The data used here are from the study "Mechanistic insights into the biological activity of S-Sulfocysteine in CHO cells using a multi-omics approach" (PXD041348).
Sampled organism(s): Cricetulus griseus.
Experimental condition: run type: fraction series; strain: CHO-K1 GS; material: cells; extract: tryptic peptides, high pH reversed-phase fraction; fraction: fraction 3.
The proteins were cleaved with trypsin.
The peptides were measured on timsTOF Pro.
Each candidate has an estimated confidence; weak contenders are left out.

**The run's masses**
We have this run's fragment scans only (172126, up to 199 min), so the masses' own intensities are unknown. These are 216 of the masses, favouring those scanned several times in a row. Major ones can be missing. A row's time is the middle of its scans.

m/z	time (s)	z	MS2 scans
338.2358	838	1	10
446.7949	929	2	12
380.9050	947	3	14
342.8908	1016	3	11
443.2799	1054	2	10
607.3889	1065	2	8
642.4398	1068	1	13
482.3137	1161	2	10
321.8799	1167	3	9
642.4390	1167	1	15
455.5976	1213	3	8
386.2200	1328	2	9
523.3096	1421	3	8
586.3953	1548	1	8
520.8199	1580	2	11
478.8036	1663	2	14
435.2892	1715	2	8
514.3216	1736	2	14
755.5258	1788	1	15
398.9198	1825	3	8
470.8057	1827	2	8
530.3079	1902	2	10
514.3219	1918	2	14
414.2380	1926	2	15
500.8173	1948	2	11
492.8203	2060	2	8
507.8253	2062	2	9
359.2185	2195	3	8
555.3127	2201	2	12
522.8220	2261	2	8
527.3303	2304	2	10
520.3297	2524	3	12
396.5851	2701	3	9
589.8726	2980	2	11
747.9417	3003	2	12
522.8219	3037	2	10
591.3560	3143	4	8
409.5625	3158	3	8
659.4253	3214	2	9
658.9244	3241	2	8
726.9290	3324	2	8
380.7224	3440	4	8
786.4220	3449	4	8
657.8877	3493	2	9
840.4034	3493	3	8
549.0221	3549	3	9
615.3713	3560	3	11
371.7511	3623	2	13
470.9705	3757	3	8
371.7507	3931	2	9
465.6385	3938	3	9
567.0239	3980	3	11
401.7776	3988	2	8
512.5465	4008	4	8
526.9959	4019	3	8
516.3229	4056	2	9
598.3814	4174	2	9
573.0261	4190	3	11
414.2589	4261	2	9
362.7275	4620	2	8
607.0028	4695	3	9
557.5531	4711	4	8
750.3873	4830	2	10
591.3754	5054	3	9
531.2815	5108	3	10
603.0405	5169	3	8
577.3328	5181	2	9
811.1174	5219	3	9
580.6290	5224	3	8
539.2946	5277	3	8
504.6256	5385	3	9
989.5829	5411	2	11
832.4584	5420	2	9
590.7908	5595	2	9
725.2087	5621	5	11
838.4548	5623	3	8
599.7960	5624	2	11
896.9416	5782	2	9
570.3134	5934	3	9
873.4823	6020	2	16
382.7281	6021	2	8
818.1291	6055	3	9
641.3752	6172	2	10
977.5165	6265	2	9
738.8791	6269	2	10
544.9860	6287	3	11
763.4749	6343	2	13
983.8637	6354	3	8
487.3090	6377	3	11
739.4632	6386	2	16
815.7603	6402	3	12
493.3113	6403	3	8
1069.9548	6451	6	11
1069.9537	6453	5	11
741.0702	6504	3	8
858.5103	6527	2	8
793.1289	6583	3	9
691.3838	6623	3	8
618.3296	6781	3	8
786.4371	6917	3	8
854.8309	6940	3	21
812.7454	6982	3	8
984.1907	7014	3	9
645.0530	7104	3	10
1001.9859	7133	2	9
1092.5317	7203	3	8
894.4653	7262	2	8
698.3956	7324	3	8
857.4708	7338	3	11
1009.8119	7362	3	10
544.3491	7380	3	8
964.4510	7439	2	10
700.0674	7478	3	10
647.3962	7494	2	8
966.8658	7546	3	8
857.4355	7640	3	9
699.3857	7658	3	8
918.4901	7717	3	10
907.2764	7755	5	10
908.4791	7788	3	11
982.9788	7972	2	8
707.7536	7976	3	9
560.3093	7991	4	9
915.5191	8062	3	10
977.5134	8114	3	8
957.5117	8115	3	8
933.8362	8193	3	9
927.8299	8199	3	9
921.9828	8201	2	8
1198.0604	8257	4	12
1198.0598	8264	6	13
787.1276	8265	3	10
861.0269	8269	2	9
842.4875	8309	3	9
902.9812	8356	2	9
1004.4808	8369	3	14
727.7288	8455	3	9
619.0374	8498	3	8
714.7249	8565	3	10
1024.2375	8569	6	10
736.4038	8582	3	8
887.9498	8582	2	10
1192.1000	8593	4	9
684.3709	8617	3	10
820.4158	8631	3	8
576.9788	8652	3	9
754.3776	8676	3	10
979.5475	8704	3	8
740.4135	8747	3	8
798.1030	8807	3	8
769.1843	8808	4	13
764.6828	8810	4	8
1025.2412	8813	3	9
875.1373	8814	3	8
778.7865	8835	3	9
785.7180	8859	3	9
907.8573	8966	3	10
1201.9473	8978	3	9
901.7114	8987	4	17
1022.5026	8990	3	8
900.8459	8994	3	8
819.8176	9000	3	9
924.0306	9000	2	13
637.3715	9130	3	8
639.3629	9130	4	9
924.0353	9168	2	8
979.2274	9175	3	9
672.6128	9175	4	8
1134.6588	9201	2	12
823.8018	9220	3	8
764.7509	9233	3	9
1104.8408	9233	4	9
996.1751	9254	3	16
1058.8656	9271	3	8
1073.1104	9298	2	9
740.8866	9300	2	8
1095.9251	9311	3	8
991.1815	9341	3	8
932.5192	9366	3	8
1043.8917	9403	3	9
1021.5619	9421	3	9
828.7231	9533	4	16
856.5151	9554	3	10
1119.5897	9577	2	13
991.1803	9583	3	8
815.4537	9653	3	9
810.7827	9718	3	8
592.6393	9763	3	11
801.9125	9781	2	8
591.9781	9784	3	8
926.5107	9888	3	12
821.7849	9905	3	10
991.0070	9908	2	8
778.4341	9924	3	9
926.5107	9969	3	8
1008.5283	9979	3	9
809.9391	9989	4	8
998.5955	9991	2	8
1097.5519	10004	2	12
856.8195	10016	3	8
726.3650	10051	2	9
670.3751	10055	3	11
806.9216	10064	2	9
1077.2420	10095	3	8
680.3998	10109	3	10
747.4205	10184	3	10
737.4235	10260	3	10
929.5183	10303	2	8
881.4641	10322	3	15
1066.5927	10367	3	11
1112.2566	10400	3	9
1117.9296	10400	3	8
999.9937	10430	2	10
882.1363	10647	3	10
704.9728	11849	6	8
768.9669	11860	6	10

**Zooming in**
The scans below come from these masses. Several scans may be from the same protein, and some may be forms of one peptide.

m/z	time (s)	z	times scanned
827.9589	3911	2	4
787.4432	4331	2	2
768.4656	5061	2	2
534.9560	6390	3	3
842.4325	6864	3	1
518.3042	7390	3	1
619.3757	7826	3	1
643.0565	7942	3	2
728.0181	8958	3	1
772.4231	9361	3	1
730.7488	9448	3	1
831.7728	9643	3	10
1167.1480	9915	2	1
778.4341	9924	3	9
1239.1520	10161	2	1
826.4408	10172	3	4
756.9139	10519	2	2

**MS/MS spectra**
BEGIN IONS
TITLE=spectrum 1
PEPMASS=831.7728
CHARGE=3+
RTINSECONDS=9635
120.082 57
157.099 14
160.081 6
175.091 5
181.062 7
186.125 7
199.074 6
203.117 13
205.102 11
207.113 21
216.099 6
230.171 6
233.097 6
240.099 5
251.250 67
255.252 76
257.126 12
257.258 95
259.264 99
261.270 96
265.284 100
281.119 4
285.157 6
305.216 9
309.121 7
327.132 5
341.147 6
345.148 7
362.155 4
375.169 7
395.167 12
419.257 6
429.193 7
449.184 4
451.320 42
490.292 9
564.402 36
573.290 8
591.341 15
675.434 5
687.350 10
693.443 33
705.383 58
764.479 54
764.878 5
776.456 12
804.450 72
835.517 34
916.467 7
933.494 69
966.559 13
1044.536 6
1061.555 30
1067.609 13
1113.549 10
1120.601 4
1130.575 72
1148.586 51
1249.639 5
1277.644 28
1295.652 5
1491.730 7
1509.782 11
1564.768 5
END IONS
Annotation: 451.320 y1 +K[TMTpro], 564.402 y2 +I, 693.443 y3 +E, 764.479 y4 +A, 835.517 y5 +A, 966.559 y6 +M, 1067.609 y7 +T, 419.257 b1 +[TMTpro]-N, 490.292 b2 +A, 591.341 b3 +T, 705.383 b4 +N, 804.450 b5 +V, 933.494 b6 +E, 1061.555 b7 +Q, 1148.586 b8 +S, 1295.652 b9 +F, 675.434 y3-18, 916.467 b6-17, 1044.536 b7-17, 1130.575 b8-18, 1277.644 b9-18, 776.456 a5, 205.102 int(MT-28), 216.099 int(TN), 233.097 int(MT), 375.169 int(TMAA), 120.082 imm(F), 305.216 intact tag
Candidate peptides:
- [TMTpro]-NATNVEQSFMTMAAEIK[TMTpro], 0.99
Source protein: small monomeric GTPase (Rab1a, A0A3L7IMK5)

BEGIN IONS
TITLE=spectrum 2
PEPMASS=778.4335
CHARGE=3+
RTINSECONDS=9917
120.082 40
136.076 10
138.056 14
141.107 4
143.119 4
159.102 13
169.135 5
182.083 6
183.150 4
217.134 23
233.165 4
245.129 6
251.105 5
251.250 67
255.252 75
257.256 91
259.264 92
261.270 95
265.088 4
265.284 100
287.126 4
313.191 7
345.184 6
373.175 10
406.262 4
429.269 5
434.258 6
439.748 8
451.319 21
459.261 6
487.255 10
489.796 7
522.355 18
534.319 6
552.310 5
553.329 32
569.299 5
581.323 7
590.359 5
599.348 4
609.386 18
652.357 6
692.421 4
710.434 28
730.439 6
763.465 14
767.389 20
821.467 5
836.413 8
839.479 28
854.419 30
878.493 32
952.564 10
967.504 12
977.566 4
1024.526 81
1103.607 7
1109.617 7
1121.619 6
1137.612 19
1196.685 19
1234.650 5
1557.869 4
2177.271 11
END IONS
Annotation: 451.319 y1 +K[TMTpro], 522.355 y2 +A, 609.386 y3 +S, 710.434 y4 +T, 839.479 y5 +E, 952.564 y6 +L, 1196.685 y8 +PF, 434.258 b1 +[TMTpro]-E, 581.323 b2 +F, 652.357 b3 +A, 767.389 b4 +D, 854.419 b5 +S, 967.504 b6 +L, 1024.526 b7 +G, 1137.612 b8 +I, 1234.650 b9 +P, 692.421 y4-18, 821.467 y5-18, 836.413 b5-18, 406.262 a1, 553.329 a2, 1109.617 a8, 487.255 int(PFLE), 120.082 imm(F)
Candidate peptides:
- [TMTpro]-EFADSLGIPFLETSAK[TMTpro], 0.99
Source protein: small monomeric GTPase (Rab1a, A0A3L7IMK5)

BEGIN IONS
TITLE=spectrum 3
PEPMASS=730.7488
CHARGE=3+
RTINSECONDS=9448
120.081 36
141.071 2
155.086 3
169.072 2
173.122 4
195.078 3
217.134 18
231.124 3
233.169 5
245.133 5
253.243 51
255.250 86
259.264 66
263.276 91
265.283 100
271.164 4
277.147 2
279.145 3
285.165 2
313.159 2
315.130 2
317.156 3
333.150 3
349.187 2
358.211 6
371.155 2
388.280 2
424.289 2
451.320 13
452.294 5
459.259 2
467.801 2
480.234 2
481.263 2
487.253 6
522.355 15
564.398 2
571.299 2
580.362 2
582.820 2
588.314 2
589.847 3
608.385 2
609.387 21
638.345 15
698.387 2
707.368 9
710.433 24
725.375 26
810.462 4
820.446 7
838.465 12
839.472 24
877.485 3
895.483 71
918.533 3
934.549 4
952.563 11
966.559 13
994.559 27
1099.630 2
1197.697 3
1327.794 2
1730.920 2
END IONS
Annotation: 451.320 y1 +K[TMTpro], 522.355 y2 +A, 609.387 y3 +S, 710.433 y4 +T, 839.472 y5 +E, 952.563 y6 +L, 1099.630 y7 +F, 638.345 b3 +[TMTpro]-FAD, 725.375 b4 +S, 838.465 b5 +L, 895.483 b6 +G, 994.559 b7 +V, 934.549 y6-18, 589.847 y8-18(2+), 707.368 b4-18, 820.446 b5-18, 424.289 a1, 810.462 a5, 966.559 a7, 358.211 int(PFL), 487.253 int(PFLE), 120.081 imm(F)
Candidate peptides:
- [TMTpro]-FADSLGVPFLETSAK[TMTpro], 0.99
Source protein: a variant or close relative of small monomeric GTPase (Rab1a, A0A3L7IMK5)

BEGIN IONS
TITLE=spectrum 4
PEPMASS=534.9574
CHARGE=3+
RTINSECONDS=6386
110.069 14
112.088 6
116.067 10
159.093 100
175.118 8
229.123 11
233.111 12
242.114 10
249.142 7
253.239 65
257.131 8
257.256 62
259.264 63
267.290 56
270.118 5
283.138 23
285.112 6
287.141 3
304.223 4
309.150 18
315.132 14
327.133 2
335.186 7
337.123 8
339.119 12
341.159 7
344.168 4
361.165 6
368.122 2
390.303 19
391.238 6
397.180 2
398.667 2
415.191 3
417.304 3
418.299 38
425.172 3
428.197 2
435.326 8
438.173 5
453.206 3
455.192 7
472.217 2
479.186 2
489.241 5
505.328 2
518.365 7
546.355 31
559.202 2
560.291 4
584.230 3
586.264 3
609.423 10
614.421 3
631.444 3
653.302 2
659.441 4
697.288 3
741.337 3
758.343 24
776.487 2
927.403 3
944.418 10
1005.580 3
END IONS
Annotation: 175.118 y1 +R, 489.241 y4 +GQE, 758.343 y7 +DT[Dehydrated]A, 944.418 y8 +W, 418.299 b1 +[TMTpro]-L, 546.355 b2 +Q, 659.441 b3 +I, 415.191 y3-17, 472.217 y4-17, 927.403 y8-17, 390.303 a1, 518.365 a2, 631.444 a3, 315.132 int(GQE), 112.088 imm(R-17), 159.093 imm(W)
Candidate peptides:
- [TMTpro]-LQIWDT[Dehydrated]AGQER, 0.55
- [TMTpro]-LQIWD[Dehydrated]TAGQER, 0.30
- another sequence or form, 0.15
Positional isomers that this scan does not fully resolve.
Source protein: small monomeric GTPase (Rab1a, A0A3L7IMK5)

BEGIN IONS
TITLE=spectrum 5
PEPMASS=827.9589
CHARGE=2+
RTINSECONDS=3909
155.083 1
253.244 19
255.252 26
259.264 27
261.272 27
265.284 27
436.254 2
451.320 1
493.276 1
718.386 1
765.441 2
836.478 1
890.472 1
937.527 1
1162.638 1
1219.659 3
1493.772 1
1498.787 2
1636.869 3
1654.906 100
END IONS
Annotation: 451.320 y1 +K[TMTpro], 765.441 y5, 836.478 y6 +A, 937.527 y7 +T, 1162.638 y10 +PGA, 1219.659 y11 +G, 436.254 b1 +[TMTpro]-M, 493.276 b2 +G, 718.386 b5 +PGA, 890.472 b7 +TA, 1654.906 prec
Candidate peptides:
- [TMTpro]-MGPGATAGGAEK[TMTpro], 0.90
Source protein: small monomeric GTPase (Rab1a, A0A3L7IMK5)

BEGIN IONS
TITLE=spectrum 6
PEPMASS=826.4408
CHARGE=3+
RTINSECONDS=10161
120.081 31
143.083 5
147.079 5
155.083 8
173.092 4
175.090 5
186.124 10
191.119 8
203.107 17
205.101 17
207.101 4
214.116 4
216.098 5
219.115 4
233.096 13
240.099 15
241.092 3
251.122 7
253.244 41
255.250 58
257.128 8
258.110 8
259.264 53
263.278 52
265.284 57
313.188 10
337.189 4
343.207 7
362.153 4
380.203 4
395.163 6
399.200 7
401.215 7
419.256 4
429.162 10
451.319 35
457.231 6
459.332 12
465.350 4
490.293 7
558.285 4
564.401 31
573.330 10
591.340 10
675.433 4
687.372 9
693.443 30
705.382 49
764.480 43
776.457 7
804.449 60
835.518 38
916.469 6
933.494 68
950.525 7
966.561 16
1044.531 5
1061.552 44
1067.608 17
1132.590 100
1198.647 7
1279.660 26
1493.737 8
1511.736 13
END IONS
Annotation: 451.319 y1 +K[TMTpro], 564.401 y2 +I, 693.443 y3 +E, 764.480 y4 +A, 835.518 y5 +A, 966.561 y6 +M, 1067.608 y7 +T, 1198.647 y8 +M, 419.256 b1 +[TMTpro]-N, 490.293 b2 +A, 591.340 b3 +T, 705.382 b4 +N, 804.449 b5 +V, 933.494 b6 +E, 1061.552 b7 +Q, 1132.590 b8 +A, 1279.660 b9 +F, 1511.736 b11 +MT, 675.433 y3-18, 573.330 b3-18, 687.372 b4-18, 916.469 b6-17, 1044.531 b7-17, 1493.737 b11-18, 776.457 a5, 173.092 int(AT), 186.124 int(NV-28), 205.101 int(MT-28), 214.116 int(NV), 216.098 int(TN), 233.096 int(MT), 240.099 int(EQ-18), 258.110 int(EQ), 120.081 imm(F)
Candidate peptides:
- [TMTpro]-NATNVEQAFMTMAAEIK[TMTpro], 0.99
Source protein: a variant or close relative of small monomeric GTPase (Rab1a, A0A3L7IMK5)

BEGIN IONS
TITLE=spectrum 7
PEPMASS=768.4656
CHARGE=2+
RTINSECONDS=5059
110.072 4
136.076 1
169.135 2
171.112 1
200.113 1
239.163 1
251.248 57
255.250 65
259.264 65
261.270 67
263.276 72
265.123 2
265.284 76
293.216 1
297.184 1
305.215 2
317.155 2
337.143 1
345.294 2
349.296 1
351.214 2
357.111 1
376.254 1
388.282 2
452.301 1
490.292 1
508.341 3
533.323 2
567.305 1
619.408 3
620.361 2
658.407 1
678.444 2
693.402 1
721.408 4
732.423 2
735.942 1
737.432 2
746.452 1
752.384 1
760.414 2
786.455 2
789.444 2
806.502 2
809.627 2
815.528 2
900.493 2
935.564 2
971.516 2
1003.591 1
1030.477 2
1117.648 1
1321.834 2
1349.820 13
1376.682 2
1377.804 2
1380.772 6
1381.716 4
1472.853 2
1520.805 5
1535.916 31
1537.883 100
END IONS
Annotation: 619.408 y3 +K[TMTpro]PA, 815.528 y5 +PV, 1003.591 y7 +ST, 533.323 b2 +[TMTpro]-ID, 620.361 b3 +S, 721.408 b4 +T, 1349.820 b7 +PVK[TMTpro], 1321.834 a7, 1535.916 prec, 305.215 intact tag
Candidate peptides:
- [TMTpro]-IDSTPVK[TMTpro]PA, 0.55
- another sequence or form, 0.45
Source protein: a variant or close relative of small monomeric GTPase (Rab1a, A0A3L7IMK5), if the peptide is right

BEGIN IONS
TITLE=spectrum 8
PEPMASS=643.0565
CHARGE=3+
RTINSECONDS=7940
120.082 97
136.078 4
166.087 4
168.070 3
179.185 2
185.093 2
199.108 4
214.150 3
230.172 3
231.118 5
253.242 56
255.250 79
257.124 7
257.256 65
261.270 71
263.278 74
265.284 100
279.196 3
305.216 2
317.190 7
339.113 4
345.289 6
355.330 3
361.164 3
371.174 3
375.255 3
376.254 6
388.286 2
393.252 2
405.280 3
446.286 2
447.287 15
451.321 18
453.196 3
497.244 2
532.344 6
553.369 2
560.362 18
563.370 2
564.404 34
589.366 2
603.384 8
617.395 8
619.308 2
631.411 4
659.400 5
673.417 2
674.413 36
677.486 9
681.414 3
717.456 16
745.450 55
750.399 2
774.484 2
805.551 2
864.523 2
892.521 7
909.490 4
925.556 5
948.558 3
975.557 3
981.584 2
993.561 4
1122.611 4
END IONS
Annotation: 451.321 y1 +K[TMTpro], 564.404 y2 +L, 677.486 y3 +I, 805.551 y4 +Q, 376.254 b1 +[TMTpro]-A, 447.287 b2 +A, 560.362 b3 +I, 617.395 b4 +G, 674.413 b5 +G, 745.450 b6 +A, 892.521 b7 +F, 993.561 b8 +T, 1122.611 b9 +E, 975.557 b8-18, 717.456 a6, 864.523 a7, 120.082 imm(F), 305.216 intact tag
Candidate peptides:
- [TMTpro]-AAIGGAFTEQILK[TMTpro], 0.99
Source protein: Malic enzyme (A0A8C2QNI5)

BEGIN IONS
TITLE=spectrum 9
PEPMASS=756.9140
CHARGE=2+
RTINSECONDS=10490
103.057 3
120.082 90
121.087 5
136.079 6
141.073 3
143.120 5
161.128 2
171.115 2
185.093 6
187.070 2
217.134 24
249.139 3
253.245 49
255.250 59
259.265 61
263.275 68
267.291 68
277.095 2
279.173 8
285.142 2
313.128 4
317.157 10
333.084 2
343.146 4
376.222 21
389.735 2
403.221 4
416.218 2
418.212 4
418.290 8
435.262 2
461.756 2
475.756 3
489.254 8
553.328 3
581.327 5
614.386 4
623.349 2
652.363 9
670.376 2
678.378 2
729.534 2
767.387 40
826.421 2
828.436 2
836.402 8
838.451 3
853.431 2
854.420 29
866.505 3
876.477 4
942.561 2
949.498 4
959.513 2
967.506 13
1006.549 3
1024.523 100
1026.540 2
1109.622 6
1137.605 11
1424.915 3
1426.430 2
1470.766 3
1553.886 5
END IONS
Against scan 2, the neutral mass is about 820.47 Da lighter. The peaks in common include that scan's b2, b3, b4, b5, b6, b7 and b8. Moved by the same mass: scan 2's y8 to 376.222 (y3 here).
Annotation: 279.173 y2 +FL, 376.222 y3 +P, 581.327 b2 +[TMTpro]-EF, 652.363 b3 +A, 767.387 b4 +D, 854.420 b5 +S, 967.506 b6 +L, 1024.523 b7 +G, 1137.605 b8 +I, 836.402 b5-18, 949.498 b6-18, 553.328 a2, 826.421 a5, 187.070 int(AD), 120.082 imm(F), 121.087 imm(F) M+1
Candidate peptides:
- [TMTpro]-EFADSLGIPFL, 0.99
Source protein: small monomeric GTPase (Rab1a, A0A3L7IMK5)

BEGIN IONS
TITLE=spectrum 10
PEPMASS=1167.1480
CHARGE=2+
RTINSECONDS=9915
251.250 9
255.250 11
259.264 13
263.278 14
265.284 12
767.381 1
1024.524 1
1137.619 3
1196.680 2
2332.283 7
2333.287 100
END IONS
Same neutral mass as scan 2, at another charge and at about the same time. Recurring here: scan 2's b4, b7, b8 and y8.
Annotation: 1196.680 y8, 767.381 b4, 1024.524 b7 +SLG, 1137.619 b8 +I, 2333.287 prec
Candidate peptides:
- [TMTpro]-EFADSLGIPFLETSAK[TMTpro], 0.60
- another sequence or form, 0.40
Source protein: small monomeric GTPase (Rab1a, A0A3L7IMK5), if the peptide is right

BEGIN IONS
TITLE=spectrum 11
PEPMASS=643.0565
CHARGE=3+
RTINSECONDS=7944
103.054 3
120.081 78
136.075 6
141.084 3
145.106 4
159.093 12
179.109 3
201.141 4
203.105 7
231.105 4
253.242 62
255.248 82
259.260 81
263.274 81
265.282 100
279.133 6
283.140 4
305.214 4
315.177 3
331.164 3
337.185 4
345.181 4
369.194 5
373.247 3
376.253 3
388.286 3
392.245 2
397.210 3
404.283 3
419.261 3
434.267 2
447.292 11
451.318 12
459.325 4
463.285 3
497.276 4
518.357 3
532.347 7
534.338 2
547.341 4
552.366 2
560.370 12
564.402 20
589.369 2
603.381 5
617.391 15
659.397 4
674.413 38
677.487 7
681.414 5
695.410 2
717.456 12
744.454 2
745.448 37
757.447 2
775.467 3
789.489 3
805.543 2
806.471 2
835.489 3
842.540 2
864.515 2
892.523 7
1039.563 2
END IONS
The same precursor as scan 8 and at about the same time. Recurring here: that scan's b4, b5, b6, b7, y1, y2, y3 and y4.
Annotation: 451.318 y1 +K[TMTpro], 564.402 y2 +L, 677.487 y3 +I, 805.543 y4 +Q, 376.253 b1 +[TMTpro]-A, 447.292 b2 +A, 560.370 b3 +I, 617.391 b4 +G, 674.413 b5 +G, 745.448 b6 +A, 892.523 b7 +F, 717.456 a6, 120.081 imm(F), 305.214 intact tag
Candidate peptides:
- [TMTpro]-AAIGGAFTEQILK[TMTpro], 0.99
Source protein: Malic enzyme (A0A8C2QNI5)

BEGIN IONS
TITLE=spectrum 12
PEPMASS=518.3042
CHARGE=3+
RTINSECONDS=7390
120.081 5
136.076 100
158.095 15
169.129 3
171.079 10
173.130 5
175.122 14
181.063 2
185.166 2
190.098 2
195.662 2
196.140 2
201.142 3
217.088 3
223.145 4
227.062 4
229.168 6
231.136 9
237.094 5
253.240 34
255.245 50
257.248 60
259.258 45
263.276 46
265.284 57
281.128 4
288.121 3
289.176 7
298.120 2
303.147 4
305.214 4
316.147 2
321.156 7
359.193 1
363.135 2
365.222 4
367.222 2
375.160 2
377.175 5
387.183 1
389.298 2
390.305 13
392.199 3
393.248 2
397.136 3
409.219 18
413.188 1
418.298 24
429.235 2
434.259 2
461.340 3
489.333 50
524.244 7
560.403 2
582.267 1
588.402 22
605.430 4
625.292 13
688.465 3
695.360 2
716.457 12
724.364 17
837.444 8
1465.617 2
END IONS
Annotation: 175.122 y1 +R, 409.219 y3 +AY, 524.244 y4 +D, 625.292 y5 +T, 724.364 y6 +V, 837.444 y7 +I, 418.298 b1 +[TMTpro]-I, 489.333 b2 +A, 588.402 b3 +V, 716.457 b4 +Q, 158.095 y1-17, 321.156 y2-17, 390.305 a1, 461.340 a2, 560.403 a3, 688.465 a4, 316.147 int(VTD), 387.183 int(VTDA), 429.235 int(IVTD), 136.076 imm(Y), 305.214 intact tag
Candidate peptides:
- [TMTpro]-IAVQIVTDAYR, 0.99
Source protein: Malic enzyme (A0A8C2QNI5)

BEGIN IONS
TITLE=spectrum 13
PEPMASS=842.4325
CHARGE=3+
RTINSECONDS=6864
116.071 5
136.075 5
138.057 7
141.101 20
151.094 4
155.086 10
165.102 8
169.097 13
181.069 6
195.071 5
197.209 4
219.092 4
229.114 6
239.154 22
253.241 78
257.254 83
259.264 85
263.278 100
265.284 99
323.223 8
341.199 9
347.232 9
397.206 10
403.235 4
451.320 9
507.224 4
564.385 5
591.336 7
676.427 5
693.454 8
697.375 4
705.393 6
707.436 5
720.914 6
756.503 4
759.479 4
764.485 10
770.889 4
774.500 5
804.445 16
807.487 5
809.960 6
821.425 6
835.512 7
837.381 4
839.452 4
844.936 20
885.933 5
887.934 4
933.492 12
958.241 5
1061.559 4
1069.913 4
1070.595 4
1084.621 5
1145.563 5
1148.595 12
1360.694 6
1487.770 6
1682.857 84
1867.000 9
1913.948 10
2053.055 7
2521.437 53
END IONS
Relative to scan 1, the neutral mass is about 31.98 Da heavier. Shared peaks include scan 1's b5, b6, b7, b8, y1, y3, y4 and y5.
Annotation: 451.320 y1 +K[TMTpro], 693.454 y3 +EI, 347.232 y3(2+), 764.485 y4 +A, 835.512 y5 +A, 591.336 b3 +[TMTpro]-NAT, 705.393 b4 +N, 804.445 b5 +V, 933.492 b6 +E, 1061.559 b7 +Q, 1148.595 b8 +S, 676.427 y3-17, 1360.694 y9-17
Candidate peptides:
- [TMTpro]-NATNVEQSFM[Oxidation]TM[Oxidation]AAEIK[TMTpro], 0.90
Source protein: small monomeric GTPase (Rab1a, A0A3L7IMK5)

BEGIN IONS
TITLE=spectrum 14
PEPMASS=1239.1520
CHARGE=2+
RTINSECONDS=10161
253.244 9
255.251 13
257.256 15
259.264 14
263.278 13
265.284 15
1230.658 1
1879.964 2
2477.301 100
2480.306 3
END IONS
Annotation: 1230.658 prec-17(2+), 2477.301 prec
Candidate peptides:
- [TMTpro]-NATNVEQAFMTMAAEIK[TMTpro], 0.60
- another sequence or form, 0.40
Source protein: a variant or close relative of small monomeric GTPase (Rab1a, A0A3L7IMK5), if the peptide is right

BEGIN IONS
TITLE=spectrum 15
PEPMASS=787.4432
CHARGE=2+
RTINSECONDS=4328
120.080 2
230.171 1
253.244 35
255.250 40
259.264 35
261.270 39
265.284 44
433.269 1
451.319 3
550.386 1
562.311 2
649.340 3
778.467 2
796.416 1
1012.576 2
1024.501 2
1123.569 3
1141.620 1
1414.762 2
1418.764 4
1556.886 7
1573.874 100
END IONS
Annotation: 451.319 y1 +K[TMTpro], 550.386 y2 +V, 778.467 y4 +NN, 1012.576 y6 +SF, 1141.620 y7 +E, 433.269 b1 +[TMTpro]-Q, 562.311 b2 +E, 649.340 b3 +S, 796.416 b4 +F, 1024.501 b6 +NN, 1123.569 b7 +V, 1573.874 prec, 120.080 imm(F)
Candidate peptides:
- [TMTpro]-QESFNNVK[TMTpro], 0.90
Source protein: small monomeric GTPase (Rab1a, A0A3L7IMK5)

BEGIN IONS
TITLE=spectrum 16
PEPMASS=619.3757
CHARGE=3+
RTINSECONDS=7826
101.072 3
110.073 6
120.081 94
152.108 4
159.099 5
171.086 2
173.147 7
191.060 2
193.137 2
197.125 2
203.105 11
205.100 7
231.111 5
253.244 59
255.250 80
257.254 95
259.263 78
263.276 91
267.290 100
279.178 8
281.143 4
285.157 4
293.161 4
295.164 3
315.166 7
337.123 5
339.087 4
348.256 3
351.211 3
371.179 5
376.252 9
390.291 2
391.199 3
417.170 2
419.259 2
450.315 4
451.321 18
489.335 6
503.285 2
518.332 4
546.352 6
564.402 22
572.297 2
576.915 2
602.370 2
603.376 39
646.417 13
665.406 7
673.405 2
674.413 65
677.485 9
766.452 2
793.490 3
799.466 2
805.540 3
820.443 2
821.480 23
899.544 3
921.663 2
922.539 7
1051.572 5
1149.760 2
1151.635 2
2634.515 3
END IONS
Compared with scan 8, the neutral mass is about 71.04 Da lighter. The peaks in common include that scan's b1, y1, y2, y3 and y4. Shifted by that mass: scan 8's b4 to 546.352 (b3 here), b5 to 603.376 (b4 here), b6 to 674.413 (b5 here), b7 to 821.480 (b6 here), b8 to 922.539 (b7 here).
Annotation: 451.321 y1 +K[TMTpro], 564.402 y2 +L, 677.485 y3 +I, 805.540 y4 +Q, 376.252 b1 +[TMTpro]-A, 489.335 b2 +I, 546.352 b3 +G, 603.376 b4 +G, 674.413 b5 +A, 821.480 b6 +F, 922.539 b7 +T, 1051.572 b8 +E, 348.256 a1, 646.417 a5, 793.490 a6, 101.072 imm(Q), 120.081 imm(F)
Candidate peptides:
- [TMTpro]-AIGGAFTEQILK[TMTpro], 0.99
Source protein: Malic enzyme (A0A8C2QNI5)

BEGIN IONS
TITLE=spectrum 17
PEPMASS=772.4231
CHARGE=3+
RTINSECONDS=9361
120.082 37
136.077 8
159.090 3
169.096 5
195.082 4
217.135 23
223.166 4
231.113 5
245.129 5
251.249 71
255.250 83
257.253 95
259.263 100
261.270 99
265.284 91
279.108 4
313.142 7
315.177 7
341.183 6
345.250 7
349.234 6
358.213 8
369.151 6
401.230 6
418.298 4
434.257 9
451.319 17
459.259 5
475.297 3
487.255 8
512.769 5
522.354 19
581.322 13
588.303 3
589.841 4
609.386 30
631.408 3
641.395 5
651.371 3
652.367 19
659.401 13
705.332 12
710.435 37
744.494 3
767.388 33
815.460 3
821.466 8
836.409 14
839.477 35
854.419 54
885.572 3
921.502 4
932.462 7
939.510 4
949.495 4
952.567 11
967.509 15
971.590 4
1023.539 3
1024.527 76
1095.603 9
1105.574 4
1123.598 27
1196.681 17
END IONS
Annotation: nothing assigned
Candidate peptides: no confident match

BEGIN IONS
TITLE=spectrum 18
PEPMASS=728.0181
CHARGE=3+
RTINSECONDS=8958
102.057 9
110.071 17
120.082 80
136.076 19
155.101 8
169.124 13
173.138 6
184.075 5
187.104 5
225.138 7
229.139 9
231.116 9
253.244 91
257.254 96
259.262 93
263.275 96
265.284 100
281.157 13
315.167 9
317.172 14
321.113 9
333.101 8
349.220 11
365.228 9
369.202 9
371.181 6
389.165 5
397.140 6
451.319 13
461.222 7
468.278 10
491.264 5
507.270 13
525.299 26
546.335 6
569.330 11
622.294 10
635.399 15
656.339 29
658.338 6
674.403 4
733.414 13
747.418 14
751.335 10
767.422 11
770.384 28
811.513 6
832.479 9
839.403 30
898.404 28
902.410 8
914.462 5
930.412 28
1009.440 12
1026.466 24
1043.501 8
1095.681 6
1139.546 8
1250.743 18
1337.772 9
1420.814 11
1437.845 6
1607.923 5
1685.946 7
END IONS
Annotation: 507.270 y4, 622.294 y5 +D, 751.335 y6 +E, 898.404 y7 +F, 1026.466 y8 +Q, 1139.546 y9 +I, 468.278 b1 +[TMTpro]-Y, 525.299 b2 +G, 656.339 b3 +M, 770.384 b4 +N, 930.412 b5 +C[Carbamidomethyl], 1043.501 b6 +L, 1009.440 y8-17, 120.082 imm(F), 136.076 imm(Y)
Candidate peptides:
- [TMTpro]-YGMNC[Carbamidomethyl]LIQFEDFANR, 0.99
Source protein: Malic enzyme (A0A8C2QNI5)

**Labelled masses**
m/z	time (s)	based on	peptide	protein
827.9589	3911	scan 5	[TMTpro]-MGPGATAGGAEK[TMTpro]	Rab1a
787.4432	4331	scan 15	[TMTpro]-QESFNNVK[TMTpro]	Rab1a
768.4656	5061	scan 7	[TMTpro]-IDSTPVK[TMTpro]PA (uncertain)	a variant or close relative of Rab1a, if the peptide is right
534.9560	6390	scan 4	[TMTpro]-LQIWDT[Dehydrated]AGQER (site uncertain)	Rab1a
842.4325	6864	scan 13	[TMTpro]-NATNVEQSFM[Oxidation]TM[Oxidation]AAEIK[TMTpro]	Rab1a
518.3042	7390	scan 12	[TMTpro]-IAVQIVTDAYR	Malic enzyme (A0A8C2QNI5)
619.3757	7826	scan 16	[TMTpro]-AIGGAFTEQILK[TMTpro]	Malic enzyme (A0A8C2QNI5)
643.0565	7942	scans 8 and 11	[TMTpro]-AAIGGAFTEQILK[TMTpro]	Malic enzyme (A0A8C2QNI5)
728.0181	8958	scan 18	[TMTpro]-YGMNC[Carbamidomethyl]LIQFEDFANR	Malic enzyme (A0A8C2QNI5)
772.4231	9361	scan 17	unlabelled	-
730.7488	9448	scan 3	[TMTpro]-FADSLGVPFLETSAK[TMTpro]	a variant or close relative of Rab1a
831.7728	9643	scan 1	[TMTpro]-NATNVEQSFMTMAAEIK[TMTpro]	Rab1a
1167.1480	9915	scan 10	[TMTpro]-EFADSLGIPFLETSAK[TMTpro] (uncertain)	Rab1a, if the peptide is right
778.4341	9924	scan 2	[TMTpro]-EFADSLGIPFLETSAK[TMTpro]	Rab1a
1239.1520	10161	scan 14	[TMTpro]-NATNVEQAFMTMAAEIK[TMTpro] (uncertain)	a variant or close relative of Rab1a, if the peptide is right
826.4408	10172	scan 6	[TMTpro]-NATNVEQAFMTMAAEIK[TMTpro]	a variant or close relative of Rab1a
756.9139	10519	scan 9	[TMTpro]-EFADSLGIPFL	Rab1a

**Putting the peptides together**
- Scans 1, 2, 3, 4, 5, 6, 9, 13 and 15: 8 peptides of small monomeric GTPase (Rab1a, A0A3L7IMK5) or of its close relatives. Scans 7, 10 and 14 may belong here too.
- Scans 8, 11, 12, 16 and 18: 4 peptides of Malic enzyme (A0A8C2QNI5). These scans cover residues 236-250, 380-392 and 513-523 of its 578 residues.